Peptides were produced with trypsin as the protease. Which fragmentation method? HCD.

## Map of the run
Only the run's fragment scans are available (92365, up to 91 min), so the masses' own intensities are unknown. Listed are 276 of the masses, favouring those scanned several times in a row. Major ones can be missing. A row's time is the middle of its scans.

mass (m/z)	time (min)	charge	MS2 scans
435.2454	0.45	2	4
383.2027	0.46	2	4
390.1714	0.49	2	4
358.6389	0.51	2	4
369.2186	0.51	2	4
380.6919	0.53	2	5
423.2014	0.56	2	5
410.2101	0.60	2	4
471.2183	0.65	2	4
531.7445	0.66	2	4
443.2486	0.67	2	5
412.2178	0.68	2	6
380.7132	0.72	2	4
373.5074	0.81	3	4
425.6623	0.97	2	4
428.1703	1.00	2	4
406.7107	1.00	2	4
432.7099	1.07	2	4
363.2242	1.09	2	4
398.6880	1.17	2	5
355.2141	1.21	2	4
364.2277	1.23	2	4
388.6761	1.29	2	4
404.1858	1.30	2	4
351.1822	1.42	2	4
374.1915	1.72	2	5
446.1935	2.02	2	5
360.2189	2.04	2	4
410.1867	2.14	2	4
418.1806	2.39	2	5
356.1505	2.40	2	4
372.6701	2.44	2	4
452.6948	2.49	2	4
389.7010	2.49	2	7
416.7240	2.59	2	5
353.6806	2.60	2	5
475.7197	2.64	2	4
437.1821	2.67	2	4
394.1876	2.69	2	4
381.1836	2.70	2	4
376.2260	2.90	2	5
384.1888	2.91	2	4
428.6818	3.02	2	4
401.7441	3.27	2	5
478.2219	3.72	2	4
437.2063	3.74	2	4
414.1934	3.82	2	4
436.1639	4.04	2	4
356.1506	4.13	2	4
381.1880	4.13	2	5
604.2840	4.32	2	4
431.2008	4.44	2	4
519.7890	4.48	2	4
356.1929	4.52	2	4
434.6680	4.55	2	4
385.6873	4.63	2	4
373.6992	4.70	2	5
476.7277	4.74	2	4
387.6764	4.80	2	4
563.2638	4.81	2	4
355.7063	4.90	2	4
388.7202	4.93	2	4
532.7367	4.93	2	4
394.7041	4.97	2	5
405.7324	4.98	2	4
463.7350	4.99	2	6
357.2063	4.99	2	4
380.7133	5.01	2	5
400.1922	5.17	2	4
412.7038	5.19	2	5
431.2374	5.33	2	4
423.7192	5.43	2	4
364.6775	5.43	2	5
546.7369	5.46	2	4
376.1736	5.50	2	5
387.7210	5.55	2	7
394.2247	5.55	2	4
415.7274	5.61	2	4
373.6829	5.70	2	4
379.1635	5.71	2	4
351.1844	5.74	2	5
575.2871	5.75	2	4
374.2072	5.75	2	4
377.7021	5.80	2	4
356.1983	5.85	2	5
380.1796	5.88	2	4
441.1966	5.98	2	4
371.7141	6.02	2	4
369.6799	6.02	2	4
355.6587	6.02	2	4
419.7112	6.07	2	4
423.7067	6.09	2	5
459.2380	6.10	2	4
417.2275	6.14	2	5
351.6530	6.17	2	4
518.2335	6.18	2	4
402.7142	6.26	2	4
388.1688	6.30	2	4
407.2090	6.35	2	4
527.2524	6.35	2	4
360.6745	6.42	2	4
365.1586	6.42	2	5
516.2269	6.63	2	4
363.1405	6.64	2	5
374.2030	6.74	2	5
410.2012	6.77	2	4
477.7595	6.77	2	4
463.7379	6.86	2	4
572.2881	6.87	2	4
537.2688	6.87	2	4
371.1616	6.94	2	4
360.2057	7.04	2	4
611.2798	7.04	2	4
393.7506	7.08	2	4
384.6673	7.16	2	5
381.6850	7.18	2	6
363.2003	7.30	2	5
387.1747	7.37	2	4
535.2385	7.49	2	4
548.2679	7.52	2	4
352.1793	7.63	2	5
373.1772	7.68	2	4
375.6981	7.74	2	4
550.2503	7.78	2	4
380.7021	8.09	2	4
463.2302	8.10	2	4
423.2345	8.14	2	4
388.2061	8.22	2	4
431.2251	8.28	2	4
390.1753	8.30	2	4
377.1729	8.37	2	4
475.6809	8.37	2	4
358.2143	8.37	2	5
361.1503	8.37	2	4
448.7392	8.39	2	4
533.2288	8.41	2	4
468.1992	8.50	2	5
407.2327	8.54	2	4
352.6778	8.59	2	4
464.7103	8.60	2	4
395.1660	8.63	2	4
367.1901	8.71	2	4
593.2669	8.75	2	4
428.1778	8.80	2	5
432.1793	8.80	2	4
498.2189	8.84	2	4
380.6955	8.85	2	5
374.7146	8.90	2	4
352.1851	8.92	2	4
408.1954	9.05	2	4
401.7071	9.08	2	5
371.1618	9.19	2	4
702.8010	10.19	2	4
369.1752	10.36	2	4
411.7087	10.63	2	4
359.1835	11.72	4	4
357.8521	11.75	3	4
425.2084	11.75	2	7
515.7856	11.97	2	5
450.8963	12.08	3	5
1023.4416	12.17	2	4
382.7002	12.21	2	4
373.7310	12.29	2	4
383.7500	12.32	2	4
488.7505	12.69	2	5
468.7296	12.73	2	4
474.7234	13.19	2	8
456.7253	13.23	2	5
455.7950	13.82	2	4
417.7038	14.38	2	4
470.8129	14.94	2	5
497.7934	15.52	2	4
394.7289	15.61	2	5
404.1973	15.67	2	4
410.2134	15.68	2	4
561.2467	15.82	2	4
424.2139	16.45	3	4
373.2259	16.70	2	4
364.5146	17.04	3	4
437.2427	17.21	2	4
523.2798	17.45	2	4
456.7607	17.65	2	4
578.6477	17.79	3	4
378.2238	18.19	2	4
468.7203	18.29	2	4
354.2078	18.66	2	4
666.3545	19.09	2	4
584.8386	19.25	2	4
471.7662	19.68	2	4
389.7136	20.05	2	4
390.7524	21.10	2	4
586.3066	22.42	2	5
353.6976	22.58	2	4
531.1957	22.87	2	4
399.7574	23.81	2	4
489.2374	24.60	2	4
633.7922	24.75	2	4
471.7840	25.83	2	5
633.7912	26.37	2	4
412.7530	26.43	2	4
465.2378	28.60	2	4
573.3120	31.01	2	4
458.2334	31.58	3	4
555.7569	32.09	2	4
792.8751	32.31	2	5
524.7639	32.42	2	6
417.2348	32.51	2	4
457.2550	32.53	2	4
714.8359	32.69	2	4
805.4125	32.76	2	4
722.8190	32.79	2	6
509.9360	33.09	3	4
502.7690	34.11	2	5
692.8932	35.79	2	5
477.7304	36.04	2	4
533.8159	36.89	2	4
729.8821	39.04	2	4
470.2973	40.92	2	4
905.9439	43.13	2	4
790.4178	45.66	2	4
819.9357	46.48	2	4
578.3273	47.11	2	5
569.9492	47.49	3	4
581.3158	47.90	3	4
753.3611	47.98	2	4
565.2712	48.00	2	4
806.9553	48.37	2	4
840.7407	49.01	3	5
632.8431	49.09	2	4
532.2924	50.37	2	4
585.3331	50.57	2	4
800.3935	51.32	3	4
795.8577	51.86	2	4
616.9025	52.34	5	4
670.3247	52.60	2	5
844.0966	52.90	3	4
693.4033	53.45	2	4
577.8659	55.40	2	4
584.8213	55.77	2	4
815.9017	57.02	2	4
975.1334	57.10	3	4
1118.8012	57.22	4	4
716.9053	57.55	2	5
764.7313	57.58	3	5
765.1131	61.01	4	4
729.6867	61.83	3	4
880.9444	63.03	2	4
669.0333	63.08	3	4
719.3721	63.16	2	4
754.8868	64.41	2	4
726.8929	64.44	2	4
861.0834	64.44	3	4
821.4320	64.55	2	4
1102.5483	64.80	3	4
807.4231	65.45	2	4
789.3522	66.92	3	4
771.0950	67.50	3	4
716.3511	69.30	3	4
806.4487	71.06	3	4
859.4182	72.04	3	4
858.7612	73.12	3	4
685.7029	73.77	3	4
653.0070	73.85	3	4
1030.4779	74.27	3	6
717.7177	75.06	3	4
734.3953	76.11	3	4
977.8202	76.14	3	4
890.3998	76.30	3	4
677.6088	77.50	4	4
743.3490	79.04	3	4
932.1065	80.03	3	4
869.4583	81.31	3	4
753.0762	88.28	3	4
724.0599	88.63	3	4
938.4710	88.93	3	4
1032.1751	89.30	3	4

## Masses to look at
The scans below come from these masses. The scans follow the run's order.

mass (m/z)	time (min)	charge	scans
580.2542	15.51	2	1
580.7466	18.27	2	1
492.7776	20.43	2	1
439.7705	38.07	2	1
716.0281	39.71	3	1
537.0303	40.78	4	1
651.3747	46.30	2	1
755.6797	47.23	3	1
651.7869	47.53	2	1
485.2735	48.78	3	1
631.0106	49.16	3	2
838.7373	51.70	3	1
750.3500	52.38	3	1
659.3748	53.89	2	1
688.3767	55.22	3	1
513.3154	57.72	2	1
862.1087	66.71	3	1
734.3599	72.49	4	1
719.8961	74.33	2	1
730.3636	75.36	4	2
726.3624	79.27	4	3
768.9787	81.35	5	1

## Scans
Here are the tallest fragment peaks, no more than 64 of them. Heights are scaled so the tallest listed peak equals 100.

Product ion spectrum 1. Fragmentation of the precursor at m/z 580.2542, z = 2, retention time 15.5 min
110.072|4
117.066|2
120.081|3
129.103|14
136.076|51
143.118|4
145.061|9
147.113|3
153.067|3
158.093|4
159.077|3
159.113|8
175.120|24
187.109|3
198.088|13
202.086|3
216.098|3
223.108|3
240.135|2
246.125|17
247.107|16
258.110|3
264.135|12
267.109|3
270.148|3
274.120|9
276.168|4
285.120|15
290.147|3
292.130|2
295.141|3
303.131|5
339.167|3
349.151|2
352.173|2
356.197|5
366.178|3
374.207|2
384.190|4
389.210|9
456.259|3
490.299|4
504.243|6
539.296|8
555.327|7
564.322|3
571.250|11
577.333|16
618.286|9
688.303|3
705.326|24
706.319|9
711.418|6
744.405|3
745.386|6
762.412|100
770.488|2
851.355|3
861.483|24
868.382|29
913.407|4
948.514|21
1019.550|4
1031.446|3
Marked peaks: imm Y = 136.076 | y7 = 868.382 | y1 = 175.120 | a2 = 264.135 | precursor-H2O 2+ = 571.250 | y5 = 618.286 | b2-H2O = 274.120 | y4 = 504.243 | y1-NH3 = 158.093 | y8 = 1031.446 | y2 = 290.147 | y7-NH3 = 851.355 | b2 = 292.130
Proposed sequence: QYYSNDVDR
Confidence: 99%

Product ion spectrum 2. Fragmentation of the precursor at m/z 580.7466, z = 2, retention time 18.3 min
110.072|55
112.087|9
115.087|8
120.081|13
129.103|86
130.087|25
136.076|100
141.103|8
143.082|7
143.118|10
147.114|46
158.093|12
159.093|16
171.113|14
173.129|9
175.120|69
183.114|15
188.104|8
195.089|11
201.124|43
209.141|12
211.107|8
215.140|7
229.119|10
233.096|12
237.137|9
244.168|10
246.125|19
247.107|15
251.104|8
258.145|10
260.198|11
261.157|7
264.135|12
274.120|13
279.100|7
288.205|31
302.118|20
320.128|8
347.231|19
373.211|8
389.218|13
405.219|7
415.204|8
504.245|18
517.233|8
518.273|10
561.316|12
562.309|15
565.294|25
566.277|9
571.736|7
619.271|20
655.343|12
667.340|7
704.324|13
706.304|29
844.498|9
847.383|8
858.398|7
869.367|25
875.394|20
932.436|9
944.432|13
Compared with scan 1, the neutral mass is about 0.98 Da heavier. Shared peaks include scan 1's y1 and y4. Moved by the same mass: that scan's y5 to 619.271, y7 to 869.367.
Marked peaks: imm Y = 136.076 | y1 = 175.120 | y6 = 706.304 | y7 = 869.367 | y5 = 619.271 | y4 = 504.245 | y3 = 389.218 | b2-H2O = 274.120 | a2 = 264.135 | y1-NH3 = 158.093 | imm R-NH3 = 112.087
Proposed sequence: QYYSN[Deamidated]DVDR
Confidence: 99%

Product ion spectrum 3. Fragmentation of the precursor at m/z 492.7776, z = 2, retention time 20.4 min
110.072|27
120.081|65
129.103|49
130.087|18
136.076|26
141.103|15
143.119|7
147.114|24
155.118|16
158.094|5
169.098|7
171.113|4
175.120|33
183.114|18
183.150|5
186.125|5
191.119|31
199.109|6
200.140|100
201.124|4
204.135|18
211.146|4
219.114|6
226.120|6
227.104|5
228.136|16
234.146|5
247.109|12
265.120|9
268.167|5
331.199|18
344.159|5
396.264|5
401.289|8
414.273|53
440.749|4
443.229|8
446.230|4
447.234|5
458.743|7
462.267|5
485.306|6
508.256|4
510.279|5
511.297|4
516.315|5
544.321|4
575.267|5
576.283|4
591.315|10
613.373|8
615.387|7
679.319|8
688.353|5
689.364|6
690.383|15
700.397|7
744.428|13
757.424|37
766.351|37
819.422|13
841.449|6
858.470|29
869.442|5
Marked peaks: a2 = 200.140 | y4 = 414.273 | y1-H2O = 129.103 | y9 = 757.424 | y1 = 147.114 | y2 = 204.135 | y1-NH3 = 130.087 | b2 = 228.136 | y7 = 613.373 | y8 = 700.397 | y5 = 485.306 | y2-H2O = 186.125 | y4-H2O = 396.264 | int(PLG) = 268.167
Proposed sequence: NIGSGAAPLGK
Confidence: 99%

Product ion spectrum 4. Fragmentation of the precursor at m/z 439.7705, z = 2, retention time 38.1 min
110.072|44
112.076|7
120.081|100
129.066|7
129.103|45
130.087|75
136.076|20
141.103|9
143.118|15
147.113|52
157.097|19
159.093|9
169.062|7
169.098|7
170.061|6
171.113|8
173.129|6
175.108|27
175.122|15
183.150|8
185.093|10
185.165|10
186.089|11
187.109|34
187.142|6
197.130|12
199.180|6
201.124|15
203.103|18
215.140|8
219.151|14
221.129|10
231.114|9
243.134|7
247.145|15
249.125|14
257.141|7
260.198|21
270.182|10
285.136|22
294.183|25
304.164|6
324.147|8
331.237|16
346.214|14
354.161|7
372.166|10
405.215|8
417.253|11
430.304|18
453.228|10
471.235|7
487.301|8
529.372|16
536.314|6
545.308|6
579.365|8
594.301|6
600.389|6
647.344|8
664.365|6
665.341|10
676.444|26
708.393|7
Marked peaks: imm F = 120.081 | y1-NH3 = 130.087 | y1 = 147.113 | y1-H2O = 129.103 | a2 = 175.108 | y6 = 676.444 | y2 = 260.198 | b2 = 203.103 | y4 = 430.304 | y5 = 529.372 | y3 = 331.237 | int(FVV) = 346.214 | int(FVVA) = 417.253 | b2-H2O = 185.093 | int(VVA) = 270.182
Proposed sequence: TTFVVALK
Confidence: 99%

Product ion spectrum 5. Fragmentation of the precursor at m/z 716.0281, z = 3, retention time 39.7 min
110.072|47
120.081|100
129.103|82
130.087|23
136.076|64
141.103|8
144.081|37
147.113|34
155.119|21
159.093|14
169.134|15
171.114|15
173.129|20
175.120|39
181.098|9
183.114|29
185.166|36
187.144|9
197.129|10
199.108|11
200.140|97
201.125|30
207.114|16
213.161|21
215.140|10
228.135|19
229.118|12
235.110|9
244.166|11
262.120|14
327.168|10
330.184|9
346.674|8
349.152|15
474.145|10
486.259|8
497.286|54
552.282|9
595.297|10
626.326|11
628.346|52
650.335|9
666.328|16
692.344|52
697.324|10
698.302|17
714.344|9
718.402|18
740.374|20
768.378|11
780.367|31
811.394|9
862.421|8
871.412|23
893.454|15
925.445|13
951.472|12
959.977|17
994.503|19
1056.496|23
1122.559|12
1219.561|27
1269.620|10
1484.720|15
Marked peaks: imm F = 120.081 | a2 = 200.140 | imm H = 110.072 | y1 = 175.120 | y6 = 780.367 | b2 = 228.135 | y8 = 994.503 | y16 2+ = 959.977 | y5 = 666.328 | y7 = 893.454 | y12 = 1484.720 | y16-NH3 2+ = 951.472 | y9 = 1122.559 | y10 = 1269.620 | y13 2+ = 811.394 | y4 = 552.282
Proposed sequence: NLPVTHSQFQTLNNTFER
Confidence: 99%

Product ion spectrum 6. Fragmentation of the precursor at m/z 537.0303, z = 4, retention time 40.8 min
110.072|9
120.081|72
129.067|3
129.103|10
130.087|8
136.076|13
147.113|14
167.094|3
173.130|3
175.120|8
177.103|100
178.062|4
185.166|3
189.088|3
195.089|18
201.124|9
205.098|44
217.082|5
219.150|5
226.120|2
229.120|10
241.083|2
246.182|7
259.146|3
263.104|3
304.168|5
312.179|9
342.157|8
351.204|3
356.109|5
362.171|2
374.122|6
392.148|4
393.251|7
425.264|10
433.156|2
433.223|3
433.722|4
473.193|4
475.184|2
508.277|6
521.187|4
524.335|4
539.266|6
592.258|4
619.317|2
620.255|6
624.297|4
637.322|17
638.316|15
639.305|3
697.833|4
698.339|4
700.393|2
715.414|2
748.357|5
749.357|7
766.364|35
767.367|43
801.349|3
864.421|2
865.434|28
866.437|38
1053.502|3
Marked peaks: imm F = 120.081 | b2 = 195.089 | y3 = 425.264 | y2 = 312.179 | imm H = 110.072 | y1 = 175.120 | b3 = 342.157 | y4 = 524.335 | b12 2+ iso1 = 698.339 | b11 2+ = 624.297 | b12 2+ = 697.833 | a2 = 167.094
Proposed sequence: GHFPQLTAHEEFLNVIHR
Confidence: 90%

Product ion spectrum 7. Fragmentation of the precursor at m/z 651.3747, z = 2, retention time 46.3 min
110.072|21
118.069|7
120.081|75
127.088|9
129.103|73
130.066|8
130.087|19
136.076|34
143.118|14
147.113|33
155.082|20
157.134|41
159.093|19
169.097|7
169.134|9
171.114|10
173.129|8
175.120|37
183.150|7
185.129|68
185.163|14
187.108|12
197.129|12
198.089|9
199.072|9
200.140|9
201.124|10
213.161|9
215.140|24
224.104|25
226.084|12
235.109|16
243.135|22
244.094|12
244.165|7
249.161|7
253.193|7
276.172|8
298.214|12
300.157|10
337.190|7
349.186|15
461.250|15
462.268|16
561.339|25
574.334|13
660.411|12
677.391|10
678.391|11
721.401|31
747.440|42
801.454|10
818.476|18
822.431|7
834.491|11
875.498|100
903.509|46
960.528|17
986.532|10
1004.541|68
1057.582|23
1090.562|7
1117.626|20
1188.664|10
Marked peaks: y9 = 875.498 | b2 = 185.129 | y10 = 1004.541 | y7 = 747.440 | a2 = 157.134 | y1 = 175.120 | y5 = 561.339 | y11 = 1117.626 | y8 = 818.476 | y4 = 462.268 | y3 = 349.186 | y6 = 660.411 | b3 = 298.214 | int(LEG) = 300.157 | y8-NH3 = 801.454 | y10-H2O = 986.532 | y12 = 1188.664
Proposed sequence: LALEGASVVISSR
Confidence: 99%

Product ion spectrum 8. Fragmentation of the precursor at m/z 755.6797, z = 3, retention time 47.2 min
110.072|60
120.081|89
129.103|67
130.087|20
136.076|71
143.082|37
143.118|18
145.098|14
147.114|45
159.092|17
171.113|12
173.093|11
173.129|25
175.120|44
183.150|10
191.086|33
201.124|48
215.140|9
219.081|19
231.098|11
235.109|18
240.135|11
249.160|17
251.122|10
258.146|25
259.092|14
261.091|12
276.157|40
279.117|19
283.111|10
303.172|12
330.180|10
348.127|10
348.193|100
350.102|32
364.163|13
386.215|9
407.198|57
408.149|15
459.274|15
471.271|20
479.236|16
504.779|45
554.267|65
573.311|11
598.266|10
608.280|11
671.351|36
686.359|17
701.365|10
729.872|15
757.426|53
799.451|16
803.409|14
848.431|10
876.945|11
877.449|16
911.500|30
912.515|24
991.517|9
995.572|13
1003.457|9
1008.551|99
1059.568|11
Marked peaks: y9 = 1008.551 | imm F = 120.081 | imm Y = 136.076 | imm H = 110.072 | y9 2+ = 504.779 | y1 = 175.120 | int(PEHPPL) = 671.351 | b3 = 350.102 | y8 = 911.500 | y4 = 471.271 | y12 2+ = 686.359 | y15 2+ iso1 = 877.449 | y13 2+ = 729.872 | y14 2+ = 803.409 | int(PEH) = 364.163 | y15 2+ = 876.945 | y10 2+ = 573.311 | y6 = 701.365 | y9-NH3 = 991.517
Proposed sequence: SDM[Oxidation]YFFSPEHPPLTEPAQR
Confidence: 99%

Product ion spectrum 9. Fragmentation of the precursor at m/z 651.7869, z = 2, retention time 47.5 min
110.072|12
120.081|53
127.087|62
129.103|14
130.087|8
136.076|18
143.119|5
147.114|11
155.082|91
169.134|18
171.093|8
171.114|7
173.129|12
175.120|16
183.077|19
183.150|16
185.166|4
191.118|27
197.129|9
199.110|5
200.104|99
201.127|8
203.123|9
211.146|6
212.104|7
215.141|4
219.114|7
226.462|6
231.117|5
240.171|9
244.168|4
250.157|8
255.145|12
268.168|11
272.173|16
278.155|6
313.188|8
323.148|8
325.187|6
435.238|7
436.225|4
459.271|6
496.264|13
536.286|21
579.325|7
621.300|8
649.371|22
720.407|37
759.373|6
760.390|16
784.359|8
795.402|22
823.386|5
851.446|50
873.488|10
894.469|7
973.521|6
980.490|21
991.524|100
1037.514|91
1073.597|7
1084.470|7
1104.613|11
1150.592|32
Marked peaks: imm F = 120.081 | a2 = 191.118 | imm Y = 136.076 | y1-H2O = 129.103 | y1 = 147.114 | y6 = 784.359 | y1-NH3 = 130.087 | y5 = 621.300 | b2 = 219.114 | y9 = 1084.470 | y2 = 278.155
Proposed sequence: AFDNAYDDLMK
Confidence: 90%

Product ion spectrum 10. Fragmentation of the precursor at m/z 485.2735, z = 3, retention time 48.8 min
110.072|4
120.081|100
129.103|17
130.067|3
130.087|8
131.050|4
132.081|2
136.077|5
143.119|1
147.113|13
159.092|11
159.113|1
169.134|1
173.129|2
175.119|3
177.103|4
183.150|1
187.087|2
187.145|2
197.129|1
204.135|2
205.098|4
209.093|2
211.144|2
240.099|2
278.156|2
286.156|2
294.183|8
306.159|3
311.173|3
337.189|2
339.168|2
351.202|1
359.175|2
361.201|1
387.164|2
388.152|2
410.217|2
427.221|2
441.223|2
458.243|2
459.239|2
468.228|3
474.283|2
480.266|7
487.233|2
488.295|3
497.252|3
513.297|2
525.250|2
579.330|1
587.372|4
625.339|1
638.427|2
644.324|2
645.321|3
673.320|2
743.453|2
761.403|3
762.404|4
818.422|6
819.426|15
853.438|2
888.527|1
Marked peaks: y1-H2O = 129.103 | y1 = 147.113 | y1-NH3 = 130.087 | imm H = 110.072 | y4 = 488.295 | y2 = 278.156 | b8 2+ = 427.221 | a2 = 187.145 | b8 = 853.438 | y9 2+ = 513.297 | b2-H2O = 197.129 | y8 = 888.527
Proposed sequence: LTVDHSLSIPLMK
Confidence: 85%

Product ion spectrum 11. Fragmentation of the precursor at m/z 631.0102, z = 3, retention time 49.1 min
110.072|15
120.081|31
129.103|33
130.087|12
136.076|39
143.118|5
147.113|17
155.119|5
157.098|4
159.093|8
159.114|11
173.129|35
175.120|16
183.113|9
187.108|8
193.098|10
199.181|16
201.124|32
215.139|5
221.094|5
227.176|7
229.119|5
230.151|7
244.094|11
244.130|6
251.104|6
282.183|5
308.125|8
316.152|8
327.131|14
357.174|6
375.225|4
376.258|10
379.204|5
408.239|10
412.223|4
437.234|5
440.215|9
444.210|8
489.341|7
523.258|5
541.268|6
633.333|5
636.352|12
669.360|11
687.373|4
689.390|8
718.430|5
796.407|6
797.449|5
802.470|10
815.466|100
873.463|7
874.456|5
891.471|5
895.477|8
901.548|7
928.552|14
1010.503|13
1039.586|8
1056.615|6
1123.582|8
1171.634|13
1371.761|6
Marked peaks: y7 = 815.466 | imm Y = 136.076 | a2 = 173.129 | y1-H2O = 129.103 | b2 = 201.124 | y1 = 147.113 | int(PND) = 327.131 | y8 = 928.552 | y10 = 1171.634 | y1-NH3 = 130.087 | int(PNDITK) = 669.360 | int(SV-CO) = 159.114 | int(DQ) = 244.094 | y3 = 376.258 | y7 2+ = 408.239 | int(GY-CO) = 193.098 | int(IPND) = 440.215 | b2-H2O = 183.113 | int(GYS) = 308.125 | y9-NH3 = 1039.586 | int(SLD) = 316.152 | int(SV) = 187.108 | int(SLDQ) = 444.210 | int(TK) = 230.151 | y4 = 489.341 | int(YS) = 251.104 | y12 = 1371.761 | int(PNDIT) = 541.268 | int(SVG) = 244.130 | y9 = 1056.615 | int(GY) = 221.094 | int(IT) = 215.139 | b3-H2O = 282.183 | int(LD) = 229.119 | y7-H2O = 797.449 | int(VG) = 157.098
Proposed sequence: LSVGYSLDQIPNDITKK
Confidence: 99%

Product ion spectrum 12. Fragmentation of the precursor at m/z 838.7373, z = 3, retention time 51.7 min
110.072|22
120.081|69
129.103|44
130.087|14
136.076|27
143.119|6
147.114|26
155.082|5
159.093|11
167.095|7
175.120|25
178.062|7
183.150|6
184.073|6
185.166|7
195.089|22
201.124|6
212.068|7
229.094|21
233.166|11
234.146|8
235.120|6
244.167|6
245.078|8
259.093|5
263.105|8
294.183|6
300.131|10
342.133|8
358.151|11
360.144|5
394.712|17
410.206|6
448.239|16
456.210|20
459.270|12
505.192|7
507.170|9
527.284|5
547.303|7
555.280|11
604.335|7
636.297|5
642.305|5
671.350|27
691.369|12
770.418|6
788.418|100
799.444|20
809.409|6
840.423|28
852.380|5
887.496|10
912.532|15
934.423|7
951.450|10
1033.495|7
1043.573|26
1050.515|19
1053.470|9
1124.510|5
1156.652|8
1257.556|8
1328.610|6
Marked peaks: y8 = 788.418 | imm F = 120.081 | y1-H2O = 129.103 | y1 = 147.114 | imm H = 110.072 | b2 = 229.094 | int(PSGVD) = 456.210 | b10 = 1050.515 | y8 2+ = 394.712 | y4 = 448.239 | y1-NH3 = 130.087 | y7 = 691.369 | int(PSGVDV) = 555.280 | b3 = 300.131 | y9 = 887.496 | b9 = 951.450 | int(DE) = 245.078 | int(FD) = 263.105 | y2 = 234.146 | y6 = 604.335 | b2-NH3 = 212.068 | int(PHNVV) = 547.303 | b9-NH3 = 934.423 | b10-NH3 = 1033.495 | y8-H2O = 770.418 | int(PH) = 235.120 | b8 = 852.380
Proposed sequence: NNAGFPHNVVFDEDAVPSGVDVSK
Confidence: 99%

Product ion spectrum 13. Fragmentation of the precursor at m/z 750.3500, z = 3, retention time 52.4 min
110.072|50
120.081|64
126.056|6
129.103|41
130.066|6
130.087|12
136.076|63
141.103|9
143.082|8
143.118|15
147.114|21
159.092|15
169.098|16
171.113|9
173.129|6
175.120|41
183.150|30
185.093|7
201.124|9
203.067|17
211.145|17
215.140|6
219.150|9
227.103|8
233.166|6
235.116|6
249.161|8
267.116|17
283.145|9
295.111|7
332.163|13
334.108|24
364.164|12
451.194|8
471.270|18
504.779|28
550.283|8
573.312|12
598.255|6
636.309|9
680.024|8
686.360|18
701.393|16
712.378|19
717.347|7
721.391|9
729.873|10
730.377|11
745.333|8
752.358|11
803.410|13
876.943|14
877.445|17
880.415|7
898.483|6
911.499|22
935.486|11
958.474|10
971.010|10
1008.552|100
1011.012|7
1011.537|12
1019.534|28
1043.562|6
Against scan 8, this peptide measures about 15.99 Da lighter. The peaks in common include that scan's y8, y9, y9 2+, y10 2+, y12 2+, y13 2+, y14 2+ and y15 2+. Shifted by that mass: scan 8's b3 to 334.108.
Marked peaks: y9 = 1008.552 | imm F = 120.081 | imm Y = 136.076 | imm H = 110.072 | y1 = 175.120 | int(PL-CO) = 183.150 | y9 2+ = 504.779 | b3 = 334.108 | y8 = 911.499 | y12 2+ = 686.360 | y4 = 471.270 | b2 = 203.067 | int(MY-CO) = 267.116 | int(PL) = 211.145 | y15 2+ iso1 = 877.445 | int(PA) = 169.098 | y15 2+ = 876.943 | int(FSP) = 332.163 | y14 2+ = 803.410 | int(PEH) = 364.164 | y10 2+ = 573.312 | y13 2+ iso1 = 730.377 | y13 2+ = 729.873 | y16 2+ = 958.474 | int(PA-CO) = 141.103 | int(PE) = 227.103 | int(SPEH) = 451.194 | int(SP) = 185.093 | int(MY) = 295.111 | int(LT) = 215.140
Proposed sequence: SDMYFFSPEHPPLTEPAQR
Confidence: 99%

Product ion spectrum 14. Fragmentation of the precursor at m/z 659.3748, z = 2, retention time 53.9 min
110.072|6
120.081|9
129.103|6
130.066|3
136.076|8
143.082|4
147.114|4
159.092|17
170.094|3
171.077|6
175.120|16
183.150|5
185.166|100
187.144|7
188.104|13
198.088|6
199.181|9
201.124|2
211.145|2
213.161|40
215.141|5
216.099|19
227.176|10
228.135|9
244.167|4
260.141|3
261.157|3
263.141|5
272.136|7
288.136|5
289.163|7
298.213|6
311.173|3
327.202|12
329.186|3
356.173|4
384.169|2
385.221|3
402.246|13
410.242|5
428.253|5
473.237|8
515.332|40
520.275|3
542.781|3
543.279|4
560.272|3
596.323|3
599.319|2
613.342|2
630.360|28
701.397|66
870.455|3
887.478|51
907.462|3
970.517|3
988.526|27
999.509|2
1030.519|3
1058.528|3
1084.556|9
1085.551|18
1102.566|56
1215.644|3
Marked peaks: b2 = 227.176 | a2 = 199.181 | imm Y = 136.076 | y4 = 473.237 | y1-H2O = 129.103 | b3 = 298.213 | y1 = 147.114 | y2 = 261.157 | y5 = 560.272 | y8 = 907.462
Proposed sequence: LLALYLASPDNK
Confidence: 90%
Apparently also in the isolation window: VINTWADIINR (2+, m/z 657.86): y1 = 175.120 | b2 = 213.161 | y2 = 289.163 | b3 = 327.202 | y3 = 402.246 | b4 = 428.253 | y4 = 515.332 | y5 = 630.360 | y6 = 701.397 | y7 = 887.478 | y8 = 988.526 | y9 = 1102.566

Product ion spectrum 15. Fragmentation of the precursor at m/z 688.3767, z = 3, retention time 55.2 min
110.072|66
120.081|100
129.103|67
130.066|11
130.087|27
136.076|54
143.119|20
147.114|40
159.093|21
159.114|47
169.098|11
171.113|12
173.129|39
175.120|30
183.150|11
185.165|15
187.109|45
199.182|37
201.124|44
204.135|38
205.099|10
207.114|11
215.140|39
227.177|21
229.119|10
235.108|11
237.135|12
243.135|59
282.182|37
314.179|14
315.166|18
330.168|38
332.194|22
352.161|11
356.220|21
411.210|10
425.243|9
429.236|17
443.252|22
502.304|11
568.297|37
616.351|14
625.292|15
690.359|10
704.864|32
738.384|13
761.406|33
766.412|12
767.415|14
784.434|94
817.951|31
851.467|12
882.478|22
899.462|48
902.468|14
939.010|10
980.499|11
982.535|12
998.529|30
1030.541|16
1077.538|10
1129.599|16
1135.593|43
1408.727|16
Marked peaks: y1-H2O = 129.103 | imm H = 110.072 | a2 = 159.114 | b2 = 187.109 | y1 = 147.114 | y2 = 204.135 | int(SLQ[Deamidated]) = 330.168 | b3-H2O = 282.182 | y15 2+ = 761.406 | y14 2+ = 704.864 | y16 2+ = 817.951 | y1-NH3 = 130.087 | y3 = 332.194 | y17 2+ = 882.478 | int(SLQ[Deamidated]L) = 443.252 | int(LQ[Deamidated]L) = 356.220 | y3-NH3 = 315.166 | b4 = 429.236 | y14 = 1408.727 | y19 2+ = 982.535 | b15 2+ = 766.412 | b2-H2O = 169.098 | y18 2+ = 939.010
Proposed sequence: VSLQ[Deamidated]LISVVHADPGNSLQGK
Confidence: 99%

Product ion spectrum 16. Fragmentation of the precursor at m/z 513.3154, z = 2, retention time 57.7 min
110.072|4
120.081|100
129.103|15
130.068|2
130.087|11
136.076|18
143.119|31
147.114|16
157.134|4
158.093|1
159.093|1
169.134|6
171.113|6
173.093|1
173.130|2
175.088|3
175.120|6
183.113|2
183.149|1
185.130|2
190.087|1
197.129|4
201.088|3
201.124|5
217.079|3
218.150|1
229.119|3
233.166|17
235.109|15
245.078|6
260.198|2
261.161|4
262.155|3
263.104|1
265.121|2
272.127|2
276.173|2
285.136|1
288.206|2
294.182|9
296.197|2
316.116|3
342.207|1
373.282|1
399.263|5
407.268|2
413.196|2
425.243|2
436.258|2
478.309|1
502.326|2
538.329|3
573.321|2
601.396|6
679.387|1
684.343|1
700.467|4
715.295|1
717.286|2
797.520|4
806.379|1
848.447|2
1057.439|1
Marked peaks: y1 = 147.114 | y1-H2O = 129.103 | y1-NH3 = 130.087 | y5 = 601.396 | y7 2+ = 399.263 | a2 = 201.124 | y6 = 700.467 | y7 = 797.520 | b2 = 229.119 | b4 = 425.243 | y4 = 502.326 | y2 = 260.198 | y3 = 373.282
Proposed sequence: LDPVVELLK
Confidence: 99%

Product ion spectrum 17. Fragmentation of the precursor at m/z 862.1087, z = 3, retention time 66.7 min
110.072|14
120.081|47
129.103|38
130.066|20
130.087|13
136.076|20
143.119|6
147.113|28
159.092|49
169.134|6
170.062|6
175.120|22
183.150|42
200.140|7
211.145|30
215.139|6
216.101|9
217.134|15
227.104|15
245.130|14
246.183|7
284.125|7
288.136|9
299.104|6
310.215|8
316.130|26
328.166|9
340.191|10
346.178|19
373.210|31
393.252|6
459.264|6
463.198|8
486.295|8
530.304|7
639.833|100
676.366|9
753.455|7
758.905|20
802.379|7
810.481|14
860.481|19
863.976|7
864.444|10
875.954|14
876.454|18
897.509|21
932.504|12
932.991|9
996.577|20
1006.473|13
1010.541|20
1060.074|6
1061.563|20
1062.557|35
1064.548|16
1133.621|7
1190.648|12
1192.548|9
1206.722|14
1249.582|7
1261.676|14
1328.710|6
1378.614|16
Marked peaks: imm W = 159.092 | imm F = 120.081 | y1-H2O = 129.103 | y3 = 373.210 | y1 = 147.113 | y9 = 897.509 | y10 = 996.577 | b12 = 1378.614 | y12 = 1206.722 | y8 = 810.481 | imm H = 110.072 | y1-NH3 = 130.087 | b9 = 1006.473 | int(EPI) = 340.191 | b10 = 1192.548 | y4 = 486.295 | int(PIV) = 310.215 | b7 = 802.379 | y7 = 753.455 | b11 = 1249.582 | int(GEP) = 284.125
Proposed sequence: LSFHTTDFGWGEPIVSGPVALPEK
Confidence: 99%

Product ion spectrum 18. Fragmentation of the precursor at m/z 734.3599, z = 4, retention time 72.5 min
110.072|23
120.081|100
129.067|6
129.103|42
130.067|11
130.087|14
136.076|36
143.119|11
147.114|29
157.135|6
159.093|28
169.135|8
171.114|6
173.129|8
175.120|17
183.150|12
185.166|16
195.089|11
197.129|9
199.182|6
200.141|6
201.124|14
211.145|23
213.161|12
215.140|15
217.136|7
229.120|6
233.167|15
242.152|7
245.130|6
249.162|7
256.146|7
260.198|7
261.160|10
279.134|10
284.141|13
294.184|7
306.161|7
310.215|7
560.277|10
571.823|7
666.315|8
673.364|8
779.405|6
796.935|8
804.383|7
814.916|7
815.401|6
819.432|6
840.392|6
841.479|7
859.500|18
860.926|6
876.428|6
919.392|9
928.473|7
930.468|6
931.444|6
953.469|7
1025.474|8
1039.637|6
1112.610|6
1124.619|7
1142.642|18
Marked peaks: y1-H2O = 129.103 | imm Y = 136.076 | y1 = 147.114 | imm H = 110.072 | y1-NH3 = 130.087 | b5 = 560.277 | b2-CH4SO = 197.129 | b6 = 673.364 | b3-CH4SO = 310.215 | y18 2+ = 953.469 | b8 = 930.468 | y8-CH4SO = 815.401
Proposed sequence: M[Oxidation]ILDAIEQVGGIYLVTADHGNAEDM[Oxidation]VK
Confidence: 60%

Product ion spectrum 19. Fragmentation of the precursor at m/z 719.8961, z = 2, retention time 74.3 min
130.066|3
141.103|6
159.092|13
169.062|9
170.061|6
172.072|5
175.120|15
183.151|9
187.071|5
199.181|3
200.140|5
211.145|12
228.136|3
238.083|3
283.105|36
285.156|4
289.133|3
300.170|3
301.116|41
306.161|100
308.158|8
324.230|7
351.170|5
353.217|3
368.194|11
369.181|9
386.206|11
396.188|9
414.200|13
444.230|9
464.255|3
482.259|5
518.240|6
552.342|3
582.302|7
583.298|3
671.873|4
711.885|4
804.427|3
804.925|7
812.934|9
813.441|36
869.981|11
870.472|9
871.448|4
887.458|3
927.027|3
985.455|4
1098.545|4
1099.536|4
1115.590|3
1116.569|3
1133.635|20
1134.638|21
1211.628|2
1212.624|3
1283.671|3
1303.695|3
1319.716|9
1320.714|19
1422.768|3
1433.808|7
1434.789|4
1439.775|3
Marked peaks: y2 = 306.161 | b10 iso1 = 1134.638 | b10 = 1133.635 | y1 = 175.120 | b2 = 211.145 | a2 = 183.151 | y7 2+ = 444.230 | b3 = 324.230 | y4 = 518.240 | y8-NH3 = 985.455 | y9-NH3 = 1098.545 | y2-NH3 = 289.133 | y10-NH3 iso1 = 1212.624 | y7 = 887.458 | b5 = 552.342 | y10-NH3 = 1211.628
Proposed sequence: PLLLDNVRPDMR
Confidence: 99%

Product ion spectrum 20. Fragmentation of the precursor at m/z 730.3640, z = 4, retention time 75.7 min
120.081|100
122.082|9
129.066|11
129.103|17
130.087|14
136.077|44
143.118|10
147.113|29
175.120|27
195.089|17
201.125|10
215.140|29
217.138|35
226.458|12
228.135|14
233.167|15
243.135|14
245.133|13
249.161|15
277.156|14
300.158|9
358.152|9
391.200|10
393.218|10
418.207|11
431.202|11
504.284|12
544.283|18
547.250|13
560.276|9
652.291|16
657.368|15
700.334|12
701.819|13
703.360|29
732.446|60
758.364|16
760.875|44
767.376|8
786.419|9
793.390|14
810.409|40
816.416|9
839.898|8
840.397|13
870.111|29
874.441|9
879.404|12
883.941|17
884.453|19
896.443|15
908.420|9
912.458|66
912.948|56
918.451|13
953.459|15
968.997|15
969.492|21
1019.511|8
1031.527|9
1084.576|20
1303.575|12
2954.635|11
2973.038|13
Marked peaks: imm Y = 136.077 | a2 = 217.138 | y1 = 147.113 | b5 = 544.283 | y1-H2O = 129.103 | y14 2+ = 758.364 | y12 2+ = 652.291 | y16 2+ = 896.443 | y18 2+ = 953.459 | b6 = 657.368 | y1-NH3 = 130.087 | int(GGI) = 228.135 | y13 2+ = 701.819 | b2 = 245.133 | y15 2+ iso1 = 840.397 | y12 = 1303.575 | y8 = 879.404 | y8-H2O 2+ = 431.202 | int(GGIY) = 391.200 | y3 = 393.218 | y15 3+ = 560.276 | int(LDA) = 300.158 | b7 = 786.419 | y15 2+ = 839.898
Proposed sequence: MILDAIEQVGGIYLVTADHGNAEDM[Oxidation]VK
Confidence: 99%

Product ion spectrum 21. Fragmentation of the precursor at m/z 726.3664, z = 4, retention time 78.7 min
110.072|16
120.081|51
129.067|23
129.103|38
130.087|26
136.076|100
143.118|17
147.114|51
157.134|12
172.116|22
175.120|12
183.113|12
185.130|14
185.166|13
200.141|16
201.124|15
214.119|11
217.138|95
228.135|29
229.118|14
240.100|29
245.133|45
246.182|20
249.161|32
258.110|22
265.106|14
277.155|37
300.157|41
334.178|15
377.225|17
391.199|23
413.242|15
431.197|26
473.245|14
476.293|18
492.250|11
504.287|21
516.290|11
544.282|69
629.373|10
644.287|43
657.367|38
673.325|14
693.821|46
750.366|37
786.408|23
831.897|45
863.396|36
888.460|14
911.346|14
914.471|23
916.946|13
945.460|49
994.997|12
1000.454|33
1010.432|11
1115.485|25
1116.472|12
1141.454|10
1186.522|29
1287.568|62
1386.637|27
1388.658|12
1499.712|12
Compared with scan 20, this peptide measures about 15.99 Da lighter. Shared peaks include that scan's b2, b5, b6, b7 and y1. Moved by the same mass, divided by the ion's charge: that scan's y3 to 377.225, y8 to 863.396, y12 to 1287.568, y12 2+ to 644.287, y13 2+ to 693.821.
Marked peaks: imm Y = 136.076 | a2 = 217.138 | b5 = 544.282 | y12 = 1287.568 | y1 = 147.114 | y18 2+ = 945.460 | y13 2+ = 693.821 | b2 = 245.133 | y15 2+ = 831.897 | y12 2+ = 644.287 | int(LDA) = 300.157 | y1-H2O = 129.103 | b6 = 657.367 | int(IY) = 277.155 | y14 2+ = 750.366 | y8 = 863.396 | y9 = 1000.454 | int(IY-CO) = 249.161 | int(QV) = 228.135 | int(EQ-H2O) = 240.100 | y11 = 1186.522 | y13 = 1386.637 | y1-NH3 = 130.087 | y10 = 1115.485 | b8 = 914.471 | int(GGIY) = 391.199 | b7 = 786.408 | int(EQ) = 258.110 | y2 = 246.182 | y3 = 377.225 | imm H = 110.072 | int(QV-CO) = 200.141 | int(ILDA) = 413.242 | int(GIY) = 334.178 | int(VT) = 201.124 | int(LD) = 229.118 | b4 = 473.245 | int(AI) = 185.130 | y17 2+ = 916.946 | y19 2+ = 994.997 | int(AI-CO) = 157.134 | y14 = 1499.712 | int(VT-H2O) = 183.113 | int(VGG) = 214.119 | y4 = 492.250 | a5 = 516.290 | a6 = 629.373
Proposed sequence: MILDAIEQVGGIYLVTADHGNAEDMVK
Confidence: 99%

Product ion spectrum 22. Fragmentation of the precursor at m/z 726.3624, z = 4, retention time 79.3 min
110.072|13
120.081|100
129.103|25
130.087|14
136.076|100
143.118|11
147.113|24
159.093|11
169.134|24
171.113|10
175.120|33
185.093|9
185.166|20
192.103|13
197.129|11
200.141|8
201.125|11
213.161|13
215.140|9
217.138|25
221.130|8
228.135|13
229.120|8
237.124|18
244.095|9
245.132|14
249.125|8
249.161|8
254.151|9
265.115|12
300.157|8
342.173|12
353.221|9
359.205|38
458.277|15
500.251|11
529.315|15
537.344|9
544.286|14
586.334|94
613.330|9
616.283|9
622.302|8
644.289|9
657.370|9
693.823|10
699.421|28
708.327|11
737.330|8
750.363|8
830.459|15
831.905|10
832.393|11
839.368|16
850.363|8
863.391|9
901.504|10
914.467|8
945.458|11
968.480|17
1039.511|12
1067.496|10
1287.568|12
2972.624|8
Same precursor as scan 21. Shared peaks include that scan's y1, y8, y12, y12 2+, y13 2+, y14 2+, y15 2+ and y18 2+.
Marked peaks: imm Y = 136.076 | y1-H2O = 129.103 | a2 = 217.138 | y1 = 147.113 | b2 = 245.132 | b5 = 544.286 | y1-NH3 = 130.087 | int(GGI) = 228.135 | imm H = 110.072 | y12 = 1287.568 | y18 2+ = 945.458 | y15 2+ = 831.905 | y13 2+ = 693.823 | b6 = 657.370 | y12 2+ = 644.289 | y8 = 863.391 | y14 2+ = 750.363 | int(LDA) = 300.157 | b8 = 914.467
Proposed sequence: MILDAIEQVGGIYLVTADHGNAEDMVK
Confidence: 90%

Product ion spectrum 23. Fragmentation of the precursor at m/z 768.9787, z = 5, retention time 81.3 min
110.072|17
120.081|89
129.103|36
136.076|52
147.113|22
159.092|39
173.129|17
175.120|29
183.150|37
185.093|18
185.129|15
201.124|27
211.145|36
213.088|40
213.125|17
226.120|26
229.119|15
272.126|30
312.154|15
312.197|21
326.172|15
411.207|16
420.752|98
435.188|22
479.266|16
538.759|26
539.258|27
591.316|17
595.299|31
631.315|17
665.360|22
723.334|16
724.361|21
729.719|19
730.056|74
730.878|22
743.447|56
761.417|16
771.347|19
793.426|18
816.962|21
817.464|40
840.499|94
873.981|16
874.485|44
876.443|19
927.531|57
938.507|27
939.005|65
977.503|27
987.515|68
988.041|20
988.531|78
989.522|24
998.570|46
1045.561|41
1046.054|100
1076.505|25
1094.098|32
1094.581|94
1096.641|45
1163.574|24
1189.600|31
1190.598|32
Marked peaks: imm W = 159.092 | y1 = 175.120 | y9 = 977.503 | y10 = 1163.574 | b7 = 665.360 | y13-NH3 2+ = 724.361 | y8 = 876.443 | y5 = 591.316 | y7 = 761.417
Proposed sequence: VSPQPGVPPEEAGAAVAAESSTGTWTTVWTDGLTSLDR
Confidence: 35%

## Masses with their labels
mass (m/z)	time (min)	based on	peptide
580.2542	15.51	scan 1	QYYSNDVDR
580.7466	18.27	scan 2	QYYSN[Deamidated]DVDR
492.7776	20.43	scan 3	NIGSGAAPLGK
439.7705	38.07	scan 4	TTFVVALK
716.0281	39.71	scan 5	NLPVTHSQFQTLNNTFER
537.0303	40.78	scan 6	GHFPQLTAHEEFLNVIHR
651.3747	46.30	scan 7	LALEGASVVISSR
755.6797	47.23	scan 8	SDM[Oxidation]YFFSPEHPPLTEPAQR
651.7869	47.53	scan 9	AFDNAYDDLMK
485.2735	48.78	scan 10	LTVDHSLSIPLMK
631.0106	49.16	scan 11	LSVGYSLDQIPNDITKK
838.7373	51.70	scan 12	NNAGFPHNVVFDEDAVPSGVDVSK
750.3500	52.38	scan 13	SDMYFFSPEHPPLTEPAQR
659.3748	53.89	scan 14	LLALYLASPDNK
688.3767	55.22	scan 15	VSLQ[Deamidated]LISVVHADPGNSLQGK
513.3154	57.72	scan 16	LDPVVELLK
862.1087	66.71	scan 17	LSFHTTDFGWGEPIVSGPVALPEK
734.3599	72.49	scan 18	M[Oxidation]ILDAIEQVGGIYLVTADHGNAEDM[Oxidation]VK (uncertain)
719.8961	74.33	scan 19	PLLLDNVRPDMR
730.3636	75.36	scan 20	MILDAIEQVGGIYLVTADHGNAEDM[Oxidation]VK
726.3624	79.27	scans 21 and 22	MILDAIEQVGGIYLVTADHGNAEDMVK
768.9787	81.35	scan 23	VSPQPGVPPEEAGAAVAAESSTGTWTTVWTDGLTSLDR (only a guess)